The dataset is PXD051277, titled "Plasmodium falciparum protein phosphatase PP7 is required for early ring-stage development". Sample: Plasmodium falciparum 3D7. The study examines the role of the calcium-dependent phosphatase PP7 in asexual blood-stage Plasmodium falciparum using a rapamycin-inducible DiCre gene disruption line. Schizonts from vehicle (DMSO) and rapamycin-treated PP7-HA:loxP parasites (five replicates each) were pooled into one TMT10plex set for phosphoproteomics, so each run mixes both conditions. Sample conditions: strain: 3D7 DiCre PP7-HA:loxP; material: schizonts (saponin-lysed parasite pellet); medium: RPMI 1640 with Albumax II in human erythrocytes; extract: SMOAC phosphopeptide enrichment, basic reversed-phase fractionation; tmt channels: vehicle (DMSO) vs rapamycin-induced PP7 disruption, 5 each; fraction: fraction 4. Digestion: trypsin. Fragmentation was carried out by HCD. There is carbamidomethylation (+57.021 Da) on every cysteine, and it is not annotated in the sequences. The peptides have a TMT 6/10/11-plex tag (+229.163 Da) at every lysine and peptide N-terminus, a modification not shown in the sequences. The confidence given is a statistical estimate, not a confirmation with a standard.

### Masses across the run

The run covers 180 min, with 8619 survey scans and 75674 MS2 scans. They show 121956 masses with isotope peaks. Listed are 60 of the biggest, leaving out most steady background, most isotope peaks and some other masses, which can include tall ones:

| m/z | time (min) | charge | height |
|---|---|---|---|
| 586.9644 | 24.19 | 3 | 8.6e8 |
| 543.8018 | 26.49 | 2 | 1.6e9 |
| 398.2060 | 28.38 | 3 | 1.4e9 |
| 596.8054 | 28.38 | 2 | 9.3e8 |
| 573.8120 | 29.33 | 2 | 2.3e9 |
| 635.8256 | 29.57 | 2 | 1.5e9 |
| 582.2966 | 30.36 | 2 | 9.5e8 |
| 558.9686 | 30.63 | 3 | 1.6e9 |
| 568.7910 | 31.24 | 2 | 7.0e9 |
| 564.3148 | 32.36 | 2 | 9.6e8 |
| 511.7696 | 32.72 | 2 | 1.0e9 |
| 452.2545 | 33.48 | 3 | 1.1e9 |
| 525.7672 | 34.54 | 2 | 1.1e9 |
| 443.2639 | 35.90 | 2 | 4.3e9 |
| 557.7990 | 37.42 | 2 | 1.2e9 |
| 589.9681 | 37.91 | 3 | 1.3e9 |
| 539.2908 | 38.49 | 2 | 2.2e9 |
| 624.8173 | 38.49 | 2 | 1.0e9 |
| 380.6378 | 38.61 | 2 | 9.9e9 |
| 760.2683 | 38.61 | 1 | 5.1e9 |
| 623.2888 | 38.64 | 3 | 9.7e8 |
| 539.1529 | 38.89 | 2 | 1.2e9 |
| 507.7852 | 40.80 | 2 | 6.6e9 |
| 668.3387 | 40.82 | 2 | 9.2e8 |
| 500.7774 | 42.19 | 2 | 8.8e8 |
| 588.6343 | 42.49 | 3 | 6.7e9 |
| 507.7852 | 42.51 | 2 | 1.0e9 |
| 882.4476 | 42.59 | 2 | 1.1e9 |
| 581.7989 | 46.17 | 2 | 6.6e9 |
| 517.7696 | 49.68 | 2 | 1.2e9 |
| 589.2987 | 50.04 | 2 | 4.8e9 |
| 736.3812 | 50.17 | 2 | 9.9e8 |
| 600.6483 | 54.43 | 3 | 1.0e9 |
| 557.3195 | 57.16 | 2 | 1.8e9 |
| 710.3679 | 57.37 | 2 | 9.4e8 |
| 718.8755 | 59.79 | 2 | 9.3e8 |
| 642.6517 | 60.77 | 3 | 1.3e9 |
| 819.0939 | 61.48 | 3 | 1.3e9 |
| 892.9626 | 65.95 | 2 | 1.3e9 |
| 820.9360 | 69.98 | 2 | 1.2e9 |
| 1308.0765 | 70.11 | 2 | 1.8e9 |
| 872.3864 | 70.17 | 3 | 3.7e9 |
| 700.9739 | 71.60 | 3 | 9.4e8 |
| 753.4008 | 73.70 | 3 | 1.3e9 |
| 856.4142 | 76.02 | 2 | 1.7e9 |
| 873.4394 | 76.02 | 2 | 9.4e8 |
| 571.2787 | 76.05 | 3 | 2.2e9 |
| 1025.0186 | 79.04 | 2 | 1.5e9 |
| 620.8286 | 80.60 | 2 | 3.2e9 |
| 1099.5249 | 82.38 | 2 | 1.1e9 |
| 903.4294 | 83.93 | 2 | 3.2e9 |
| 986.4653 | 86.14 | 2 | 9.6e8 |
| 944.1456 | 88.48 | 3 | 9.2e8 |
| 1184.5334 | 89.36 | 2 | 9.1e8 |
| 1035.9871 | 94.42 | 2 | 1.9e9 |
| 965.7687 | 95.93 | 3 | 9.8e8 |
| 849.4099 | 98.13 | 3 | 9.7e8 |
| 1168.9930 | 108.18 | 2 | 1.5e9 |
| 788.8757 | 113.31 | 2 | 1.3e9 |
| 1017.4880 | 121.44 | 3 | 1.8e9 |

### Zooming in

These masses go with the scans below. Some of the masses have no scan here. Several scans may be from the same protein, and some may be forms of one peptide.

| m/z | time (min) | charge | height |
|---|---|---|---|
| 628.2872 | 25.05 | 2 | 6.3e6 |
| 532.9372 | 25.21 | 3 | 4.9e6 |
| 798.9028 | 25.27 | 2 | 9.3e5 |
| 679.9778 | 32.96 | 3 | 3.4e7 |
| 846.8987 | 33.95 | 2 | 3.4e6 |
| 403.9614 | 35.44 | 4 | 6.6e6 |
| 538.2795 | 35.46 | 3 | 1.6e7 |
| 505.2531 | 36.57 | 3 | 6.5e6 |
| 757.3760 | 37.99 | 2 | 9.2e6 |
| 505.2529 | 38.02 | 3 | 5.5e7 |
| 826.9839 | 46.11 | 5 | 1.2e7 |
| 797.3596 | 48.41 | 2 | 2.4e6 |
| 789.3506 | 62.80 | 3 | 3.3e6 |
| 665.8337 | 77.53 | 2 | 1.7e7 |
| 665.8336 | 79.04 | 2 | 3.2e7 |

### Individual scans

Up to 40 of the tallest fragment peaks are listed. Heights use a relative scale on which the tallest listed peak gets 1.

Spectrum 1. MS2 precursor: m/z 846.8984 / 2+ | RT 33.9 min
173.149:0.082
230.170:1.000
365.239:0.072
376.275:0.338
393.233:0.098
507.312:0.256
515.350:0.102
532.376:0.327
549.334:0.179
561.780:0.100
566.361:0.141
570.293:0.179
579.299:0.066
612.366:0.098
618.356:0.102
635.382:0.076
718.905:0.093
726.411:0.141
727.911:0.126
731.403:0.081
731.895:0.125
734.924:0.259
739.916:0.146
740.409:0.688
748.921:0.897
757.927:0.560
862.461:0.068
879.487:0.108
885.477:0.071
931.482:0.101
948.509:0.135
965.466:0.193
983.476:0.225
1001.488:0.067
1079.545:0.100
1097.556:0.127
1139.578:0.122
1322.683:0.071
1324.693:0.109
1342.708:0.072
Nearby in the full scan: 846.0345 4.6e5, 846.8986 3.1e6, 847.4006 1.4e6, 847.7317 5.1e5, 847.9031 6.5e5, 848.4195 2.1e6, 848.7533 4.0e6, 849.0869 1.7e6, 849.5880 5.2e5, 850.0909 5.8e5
Proposed peptide: YRS(+79.97)S(+79.97)YDRK - likely / YRS(+79.97)SY(+79.97)DRK - long shot / YRSS(+79.97)Y(+79.97)DRK - long shot
The doubt is over which residue is modified.
From: Serine/arginine-rich splicing factor 12 (PF3D7_0503300, Q8I468)
Assignments under the best match:
m/z 230.17: tag ion
m/z 376.28: y_1
m/z 532.38: y_2
m/z 549.33: b_2
m/z 879.49: y_5-98
m/z 618.36: b_3-98
m/z 515.35: y_2-17
m/z 393.23: b_1
m/z 365.24: a_1

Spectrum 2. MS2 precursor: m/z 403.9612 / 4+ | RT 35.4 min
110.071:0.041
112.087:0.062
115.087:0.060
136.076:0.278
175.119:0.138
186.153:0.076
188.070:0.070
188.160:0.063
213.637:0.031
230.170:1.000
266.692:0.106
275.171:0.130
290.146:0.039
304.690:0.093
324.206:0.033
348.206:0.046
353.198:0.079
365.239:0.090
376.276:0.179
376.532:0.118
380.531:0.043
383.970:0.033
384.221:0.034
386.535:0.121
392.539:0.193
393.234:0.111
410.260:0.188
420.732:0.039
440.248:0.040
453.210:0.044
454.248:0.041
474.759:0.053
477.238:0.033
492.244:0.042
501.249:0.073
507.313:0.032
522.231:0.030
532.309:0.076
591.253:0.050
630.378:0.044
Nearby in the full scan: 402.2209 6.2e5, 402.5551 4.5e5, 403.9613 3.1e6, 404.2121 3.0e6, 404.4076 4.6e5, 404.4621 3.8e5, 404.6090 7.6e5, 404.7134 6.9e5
Proposed peptide: YRSS(+79.97)YDRK - very likely / YRS(+79.97)SYDRK - long shot
The doubt is over which residue is modified.
From: Serine/arginine-rich splicing factor 12 (PF3D7_0503300, Q8I468)
Assignments under the best match:
m/z 230.17: tag ion
m/z 136.08: immonium Y
m/z 376.28: y_1
m/z 275.17: b_2(2+)
m/z 393.23: b_1
m/z 266.69: y_2(2+)
m/z 365.24: a_1
m/z 353.20: b_4-98(2+)
m/z 532.31: b_2-17
m/z 112.09: immonium R-17
m/z 630.38: y_3-17
m/z 492.24: b_6-98(2+)
m/z 440.25: y_5-98(2+)
m/z 324.21: y_3(2+)

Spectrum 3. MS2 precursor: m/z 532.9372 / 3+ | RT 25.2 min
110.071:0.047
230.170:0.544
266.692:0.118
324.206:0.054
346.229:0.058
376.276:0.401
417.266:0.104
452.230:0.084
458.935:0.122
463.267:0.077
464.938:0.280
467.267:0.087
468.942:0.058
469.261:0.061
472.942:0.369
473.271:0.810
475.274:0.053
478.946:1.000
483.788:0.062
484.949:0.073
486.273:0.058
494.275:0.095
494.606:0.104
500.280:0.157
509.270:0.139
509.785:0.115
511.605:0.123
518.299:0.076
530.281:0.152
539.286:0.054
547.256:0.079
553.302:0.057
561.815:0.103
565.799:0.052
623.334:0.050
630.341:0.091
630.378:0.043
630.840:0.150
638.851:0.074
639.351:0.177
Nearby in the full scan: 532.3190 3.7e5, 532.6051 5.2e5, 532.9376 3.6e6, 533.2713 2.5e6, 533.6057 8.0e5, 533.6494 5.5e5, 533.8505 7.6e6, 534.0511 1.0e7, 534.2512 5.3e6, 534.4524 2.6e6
Proposed peptide: M(+15.99)SS(+79.97)YRDRK - very likely / M(+15.99)S(+79.97)SYRDRK - long shot
The doubt is over which residue is modified.
From: Serine/arginine-rich splicing factor 12 (PF3D7_0503300, Q8I468)
Assignments under the best match:
m/z 230.17: tag ion
m/z 376.28: y_1
m/z 500.28: p-98(3+)
m/z 511.61: p-64(3+)
m/z 266.69: y_2(2+)
m/z 561.82: y_7-98(2+)
m/z 518.30: y_6-98(2+)
m/z 483.79: y_5(2+)
m/z 324.21: y_3(2+)
m/z 475.27: y_5-17(2+)
m/z 630.38: y_3-17

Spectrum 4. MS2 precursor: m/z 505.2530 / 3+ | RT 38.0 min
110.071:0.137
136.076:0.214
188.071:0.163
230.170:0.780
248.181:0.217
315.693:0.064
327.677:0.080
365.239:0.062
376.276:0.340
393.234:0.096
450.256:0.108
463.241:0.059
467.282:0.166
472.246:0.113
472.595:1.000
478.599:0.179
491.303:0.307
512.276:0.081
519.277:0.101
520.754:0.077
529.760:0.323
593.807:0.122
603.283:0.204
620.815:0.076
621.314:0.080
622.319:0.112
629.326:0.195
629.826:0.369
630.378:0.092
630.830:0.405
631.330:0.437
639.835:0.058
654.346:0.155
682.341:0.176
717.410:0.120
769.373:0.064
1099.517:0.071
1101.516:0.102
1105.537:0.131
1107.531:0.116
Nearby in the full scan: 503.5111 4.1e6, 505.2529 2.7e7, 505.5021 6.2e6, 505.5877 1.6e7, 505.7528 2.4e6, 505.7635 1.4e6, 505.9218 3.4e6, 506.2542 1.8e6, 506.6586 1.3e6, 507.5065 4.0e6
Proposed peptide: YGS(+79.97)YSRDK - very likely / YGSYS(+79.97)RDK - long shot
The doubt is over which residue is modified.
From: Serine/arginine-rich splicing factor 12 (PF3D7_0503300, Q8I468)
Assignments under the best match:
m/z 472.60: p-98(3+)
m/z 230.17: tag ion
m/z 376.28: y_1
m/z 491.30: y_2
m/z 136.08: immonium Y
m/z 682.34: b_4-98
m/z 717.41: y_4-17
m/z 450.26: b_2
m/z 519.28: b_3-98
m/z 393.23: b_1
m/z 630.38: y_3-17
m/z 512.28: y_7-98(2+)
m/z 520.75: b_7-98(2+)
m/z 315.69: y_3-17(2+)
m/z 769.37: b_5-98
m/z 365.24: a_1
m/z 463.24: b_6-98(2+)

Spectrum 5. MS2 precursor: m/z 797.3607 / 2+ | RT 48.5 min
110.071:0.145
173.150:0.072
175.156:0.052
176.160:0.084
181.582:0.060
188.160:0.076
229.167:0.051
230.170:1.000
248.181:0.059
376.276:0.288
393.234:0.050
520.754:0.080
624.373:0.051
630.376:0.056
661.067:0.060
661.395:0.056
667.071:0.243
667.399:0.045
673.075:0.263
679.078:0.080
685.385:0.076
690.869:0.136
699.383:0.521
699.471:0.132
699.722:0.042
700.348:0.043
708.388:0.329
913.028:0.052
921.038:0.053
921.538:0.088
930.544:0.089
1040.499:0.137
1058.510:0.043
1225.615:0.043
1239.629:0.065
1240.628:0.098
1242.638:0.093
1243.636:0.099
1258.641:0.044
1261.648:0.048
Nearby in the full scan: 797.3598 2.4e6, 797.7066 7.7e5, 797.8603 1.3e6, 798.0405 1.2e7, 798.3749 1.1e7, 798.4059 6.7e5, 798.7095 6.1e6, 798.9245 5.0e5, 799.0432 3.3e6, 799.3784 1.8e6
Proposed peptide: YGS(+79.97)Y(+79.97)SRDK - toss-up / YGSY(+79.97)S(+79.97)RDK - long shot / YGS(+79.97)YS(+79.97)RDK - long shot
The doubt is over which residue is modified.
From: Serine/arginine-rich splicing factor 12 (PF3D7_0503300, Q8I468)
Assignments under the best match:
m/z 230.17: tag ion
m/z 376.28: y_1
m/z 630.38: y_3-17
m/z 393.23: b_1

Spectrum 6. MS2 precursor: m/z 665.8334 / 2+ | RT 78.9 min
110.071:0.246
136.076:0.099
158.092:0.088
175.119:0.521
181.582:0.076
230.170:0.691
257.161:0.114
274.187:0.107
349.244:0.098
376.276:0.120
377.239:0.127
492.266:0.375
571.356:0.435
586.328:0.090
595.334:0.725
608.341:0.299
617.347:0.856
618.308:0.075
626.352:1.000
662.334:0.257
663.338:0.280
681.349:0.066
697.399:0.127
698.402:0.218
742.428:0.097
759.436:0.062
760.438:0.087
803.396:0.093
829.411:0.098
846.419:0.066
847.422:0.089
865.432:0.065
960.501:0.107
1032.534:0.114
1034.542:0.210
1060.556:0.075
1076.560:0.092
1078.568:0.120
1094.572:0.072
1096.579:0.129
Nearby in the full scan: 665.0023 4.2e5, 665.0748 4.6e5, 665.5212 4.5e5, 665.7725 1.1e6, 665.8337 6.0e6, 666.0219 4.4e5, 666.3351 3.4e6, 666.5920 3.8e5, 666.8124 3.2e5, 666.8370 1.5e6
Proposed peptide: FDTS(+79.97)PSIVR - very likely / FDT(+79.97)SPSIVR - long shot
The doubt is over which residue is modified.
From: Serine/arginine-rich splicing factor 12 (PF3D7_0503300, Q8I468)
Assignments under the best match:
m/z 230.17: tag ion
m/z 175.12: y_1
m/z 571.36: y_5
m/z 492.27: b_2
m/z 662.33: b_4-98
m/z 377.24: b_1
m/z 257.16: y_2-17
m/z 274.19: y_2
m/z 349.24: a_1
m/z 158.09: y_1-17
m/z 846.42: b_6-98

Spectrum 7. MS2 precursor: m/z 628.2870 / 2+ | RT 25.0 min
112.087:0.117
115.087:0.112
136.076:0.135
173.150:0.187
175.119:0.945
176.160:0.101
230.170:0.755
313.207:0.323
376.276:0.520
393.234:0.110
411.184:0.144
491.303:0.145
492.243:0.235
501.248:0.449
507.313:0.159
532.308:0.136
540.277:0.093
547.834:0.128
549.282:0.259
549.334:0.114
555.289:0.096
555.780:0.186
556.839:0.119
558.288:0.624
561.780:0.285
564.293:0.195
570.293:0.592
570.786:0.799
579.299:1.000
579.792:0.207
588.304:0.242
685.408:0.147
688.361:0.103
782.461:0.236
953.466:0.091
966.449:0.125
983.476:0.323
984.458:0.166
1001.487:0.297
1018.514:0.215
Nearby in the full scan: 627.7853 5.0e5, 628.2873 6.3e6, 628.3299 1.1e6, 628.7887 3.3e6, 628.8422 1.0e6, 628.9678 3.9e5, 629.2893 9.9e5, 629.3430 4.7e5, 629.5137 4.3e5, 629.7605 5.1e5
Proposed peptide: YRS(+79.97)SYDR - toss-up / YRSS(+79.97)YDR - toss-up
The doubt is over which residue is modified.
From: Serine/arginine-rich splicing factor 12 (PF3D7_0503300, Q8I468)
Assignments under the best match:
m/z 579.30: p-98(2+)
m/z 175.12: y_1
m/z 230.17: tag ion
m/z 983.48: b_6-98
m/z 492.24: b_6-98(2+)
m/z 532.31: b_2-17
m/z 136.08: immonium Y
m/z 112.09: immonium R-17
m/z 549.33: b_2
m/z 393.23: b_1

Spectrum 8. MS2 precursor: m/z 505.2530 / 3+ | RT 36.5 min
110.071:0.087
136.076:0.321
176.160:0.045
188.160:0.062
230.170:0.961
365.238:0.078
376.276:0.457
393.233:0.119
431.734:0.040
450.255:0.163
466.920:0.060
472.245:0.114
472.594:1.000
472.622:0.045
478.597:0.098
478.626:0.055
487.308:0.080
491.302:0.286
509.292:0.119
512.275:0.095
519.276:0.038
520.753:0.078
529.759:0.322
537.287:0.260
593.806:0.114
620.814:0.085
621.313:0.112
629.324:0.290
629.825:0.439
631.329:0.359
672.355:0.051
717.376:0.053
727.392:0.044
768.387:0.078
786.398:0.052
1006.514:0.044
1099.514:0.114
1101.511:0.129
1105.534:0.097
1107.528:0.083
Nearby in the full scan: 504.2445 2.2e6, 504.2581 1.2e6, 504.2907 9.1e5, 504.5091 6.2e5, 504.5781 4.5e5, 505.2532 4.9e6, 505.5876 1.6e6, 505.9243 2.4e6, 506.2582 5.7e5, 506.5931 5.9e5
Same precursor as scan 4. A modification may sit on another residue here, which would move the fragments between the two sites. Recurring here: scan 4's b_1, b_2, y_1 and y_2.
Proposed peptide: YGSYS(+79.97)RDK - very likely
From: Serine/arginine-rich splicing factor 12 (PF3D7_0503300, Q8I468)
Assignments:
m/z 472.59: p-98(3+)
m/z 230.17: tag ion
m/z 376.28: y_1
m/z 136.08: immonium Y
m/z 491.30: y_2
m/z 537.29: b_3
m/z 450.26: b_2
m/z 393.23: b_1
m/z 509.29: a_3
m/z 512.28: y_7-98(2+)
m/z 365.24: a_1
m/z 520.75: b_7-98(2+)
m/z 519.28: b_3-18

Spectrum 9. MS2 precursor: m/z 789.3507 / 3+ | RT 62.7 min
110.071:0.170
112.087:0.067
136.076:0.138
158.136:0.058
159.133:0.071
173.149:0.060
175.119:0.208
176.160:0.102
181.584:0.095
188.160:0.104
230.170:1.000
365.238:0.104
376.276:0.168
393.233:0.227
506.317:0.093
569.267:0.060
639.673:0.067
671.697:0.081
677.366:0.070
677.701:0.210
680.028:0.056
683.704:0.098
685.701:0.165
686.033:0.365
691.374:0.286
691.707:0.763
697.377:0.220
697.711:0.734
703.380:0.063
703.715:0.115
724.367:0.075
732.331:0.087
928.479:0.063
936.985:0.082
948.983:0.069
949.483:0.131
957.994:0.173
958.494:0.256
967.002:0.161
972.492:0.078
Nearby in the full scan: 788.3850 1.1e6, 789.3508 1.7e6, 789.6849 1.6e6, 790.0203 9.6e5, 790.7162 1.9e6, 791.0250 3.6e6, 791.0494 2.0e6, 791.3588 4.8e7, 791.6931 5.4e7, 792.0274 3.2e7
Proposed peptide: YIS(+79.97)KS(+79.97)NS(+79.97)RYGSYSR - likely
From: Serine/arginine-rich splicing factor 12 (PF3D7_0503300, Q8I468), if the peptide is right
Assignments:
m/z 230.17: tag ion
m/z 393.23: b_1
m/z 175.12: y_1
m/z 136.08: immonium Y
m/z 365.24: a_1
m/z 506.32: b_2
m/z 732.33: y_6
m/z 112.09: immonium R-17
m/z 569.27: y_5

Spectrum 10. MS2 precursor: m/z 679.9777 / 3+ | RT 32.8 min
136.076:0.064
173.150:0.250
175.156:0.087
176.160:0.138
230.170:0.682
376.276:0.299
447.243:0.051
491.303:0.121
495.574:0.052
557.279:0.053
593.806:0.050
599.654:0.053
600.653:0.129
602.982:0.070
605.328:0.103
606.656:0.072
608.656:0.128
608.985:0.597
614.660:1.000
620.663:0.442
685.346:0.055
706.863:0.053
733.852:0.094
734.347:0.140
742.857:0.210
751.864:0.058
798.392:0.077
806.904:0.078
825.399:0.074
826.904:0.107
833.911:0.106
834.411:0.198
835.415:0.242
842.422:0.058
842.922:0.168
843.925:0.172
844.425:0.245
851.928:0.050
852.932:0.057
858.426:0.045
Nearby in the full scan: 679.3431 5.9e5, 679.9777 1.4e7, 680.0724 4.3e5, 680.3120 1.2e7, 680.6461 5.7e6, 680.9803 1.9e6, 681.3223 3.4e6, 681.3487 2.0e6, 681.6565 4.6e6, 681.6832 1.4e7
Proposed peptide: S(+79.97)NSRYGSYS(+79.97)RDK - long shot / SNS(+79.97)RYGSYS(+79.97)RDK - long shot / S(+79.97)NSRYGS(+79.97)YSRDK - long shot / SNS(+79.97)RYGS(+79.97)YSRDK - long shot
The doubt is over which residue is modified.
From: Serine/arginine-rich splicing factor 12 (PF3D7_0503300, Q8I468), if the peptide is right
Assignments under the best match:
m/z 230.17: tag ion
m/z 376.28: y_1
m/z 491.30: y_2
m/z 136.08: immonium Y
m/z 593.81: y_8-98(2+)

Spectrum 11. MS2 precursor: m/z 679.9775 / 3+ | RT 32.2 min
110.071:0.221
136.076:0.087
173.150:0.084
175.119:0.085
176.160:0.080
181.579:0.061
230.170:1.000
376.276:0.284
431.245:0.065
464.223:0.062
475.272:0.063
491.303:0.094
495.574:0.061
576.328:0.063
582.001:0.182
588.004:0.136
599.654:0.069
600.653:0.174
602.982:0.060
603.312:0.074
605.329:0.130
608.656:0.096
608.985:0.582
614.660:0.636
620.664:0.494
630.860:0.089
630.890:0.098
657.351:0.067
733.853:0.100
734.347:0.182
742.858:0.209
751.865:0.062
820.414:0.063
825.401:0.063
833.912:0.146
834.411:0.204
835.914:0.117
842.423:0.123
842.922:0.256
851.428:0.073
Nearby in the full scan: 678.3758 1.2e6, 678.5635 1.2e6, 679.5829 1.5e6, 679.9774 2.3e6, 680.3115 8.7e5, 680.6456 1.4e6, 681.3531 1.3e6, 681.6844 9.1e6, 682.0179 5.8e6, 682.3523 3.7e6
Proposed peptide: SNSRYGSY(+79.97)S(+79.97)RDK - long shot / SNSRYGS(+79.97)Y(+79.97)SRDK - long shot / SNSRYGS(+79.97)YS(+79.97)RDK - long shot / SNSRY(+79.97)GSY(+79.97)SRDK - long shot
The doubt is over which residue is modified.
From: Serine/arginine-rich splicing factor 12 (PF3D7_0503300, Q8I468), if the peptide is right
Assignments under the best match:
m/z 230.17: tag ion
m/z 376.28: y_1
m/z 491.30: y_2
m/z 136.08: immonium Y
m/z 657.35: b_4-17
m/z 431.25: b_2
m/z 820.41: b_5-17

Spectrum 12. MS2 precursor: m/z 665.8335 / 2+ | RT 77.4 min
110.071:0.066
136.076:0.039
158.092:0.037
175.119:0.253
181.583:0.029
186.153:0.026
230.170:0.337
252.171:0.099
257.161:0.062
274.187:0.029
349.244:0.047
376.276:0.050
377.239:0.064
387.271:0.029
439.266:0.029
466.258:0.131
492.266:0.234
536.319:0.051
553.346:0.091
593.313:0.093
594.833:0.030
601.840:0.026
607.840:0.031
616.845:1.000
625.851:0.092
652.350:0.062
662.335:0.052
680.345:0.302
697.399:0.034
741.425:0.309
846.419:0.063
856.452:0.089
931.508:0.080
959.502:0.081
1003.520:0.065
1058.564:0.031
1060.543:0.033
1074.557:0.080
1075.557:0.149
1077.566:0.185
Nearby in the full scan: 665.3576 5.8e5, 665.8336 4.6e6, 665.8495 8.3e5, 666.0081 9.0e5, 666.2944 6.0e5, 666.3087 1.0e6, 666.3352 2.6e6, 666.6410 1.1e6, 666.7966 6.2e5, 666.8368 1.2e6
Same precursor as scan 6. A modification may sit on another residue here, which would move the fragments between the two sites. Shared peaks include scan 6's b_1, b_2, y_1 and y_2.
Proposed peptide: FDTSPS(+79.97)IVR - very likely / FDTS(+79.97)PSIVR - long shot
The doubt is over which residue is modified.
From: Serine/arginine-rich splicing factor 12 (PF3D7_0503300, Q8I468)
Assignments under the best match:
m/z 616.85: p-98(2+)
m/z 230.17: tag ion
m/z 741.43: y_7-98
m/z 680.35: b_4
m/z 175.12: y_1
m/z 492.27: b_2
m/z 593.31: b_3
m/z 553.35: y_5-98
m/z 856.45: y_8-98
m/z 959.50: b_7-98
m/z 377.24: b_1
m/z 846.42: b_6-98
m/z 652.35: a_4
m/z 257.16: y_2-17
m/z 662.34: b_4-18
m/z 349.24: a_1
m/z 158.09: y_1-17
m/z 1058.56: b_8-98
m/z 387.27: y_3
m/z 274.19: y_2

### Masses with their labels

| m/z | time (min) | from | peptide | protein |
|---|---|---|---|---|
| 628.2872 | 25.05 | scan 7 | YRS(+79.97)SYDR (site uncertain) | Serine/arginine-rich splicing factor 12 (Q8I468) |
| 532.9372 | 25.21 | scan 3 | M(+15.99)SS(+79.97)YRDRK (site uncertain) | Serine/arginine-rich splicing factor 12 (Q8I468) |
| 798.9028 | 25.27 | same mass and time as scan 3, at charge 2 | M(+15.99)SS(+79.97)YRDRK (site uncertain) | Serine/arginine-rich splicing factor 12 (Q8I468) |
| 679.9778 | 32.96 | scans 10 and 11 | SNSRYGSY(+79.97)S(+79.97)RDK (only a guess) | Serine/arginine-rich splicing factor 12 (Q8I468), if the peptide is right |
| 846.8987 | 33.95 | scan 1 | YRS(+79.97)S(+79.97)YDRK (site uncertain) | Serine/arginine-rich splicing factor 12 (Q8I468) |
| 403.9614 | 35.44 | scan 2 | YRSS(+79.97)YDRK (site uncertain) | Serine/arginine-rich splicing factor 12 (Q8I468) |
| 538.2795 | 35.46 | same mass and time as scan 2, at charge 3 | YRSS(+79.97)YDRK (site uncertain) | Serine/arginine-rich splicing factor 12 (Q8I468) |
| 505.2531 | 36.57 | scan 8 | YGSYS(+79.97)RDK | Serine/arginine-rich splicing factor 12 (Q8I468) |
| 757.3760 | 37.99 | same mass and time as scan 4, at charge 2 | YGS(+79.97)YSRDK (site uncertain) | Serine/arginine-rich splicing factor 12 (Q8I468) |
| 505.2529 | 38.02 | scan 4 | YGS(+79.97)YSRDK (site uncertain) | Serine/arginine-rich splicing factor 12 (Q8I468) |
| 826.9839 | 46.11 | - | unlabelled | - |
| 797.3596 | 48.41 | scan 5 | YGS(+79.97)Y(+79.97)SRDK (site uncertain) | Serine/arginine-rich splicing factor 12 (Q8I468) |
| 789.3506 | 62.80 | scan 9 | YIS(+79.97)KS(+79.97)NS(+79.97)RYGSYSR (uncertain) | Serine/arginine-rich splicing factor 12 (Q8I468), if the peptide is right |
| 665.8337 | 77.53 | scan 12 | FDTSPS(+79.97)IVR (site uncertain) | Serine/arginine-rich splicing factor 12 (Q8I468) |
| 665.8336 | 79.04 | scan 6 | FDTS(+79.97)PSIVR (site uncertain) | Serine/arginine-rich splicing factor 12 (Q8I468) |

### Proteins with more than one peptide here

- Scans 1, 2, 3, 4, 5, 6, 7, 8 and 12: 5 peptides of Serine/arginine-rich splicing factor 12 (PF3D7_0503300, Q8I468). These scans cover residues 21-29, 128-135 and 148-163 of its 308 residues. Scans 9, 10 and 11 may belong here too.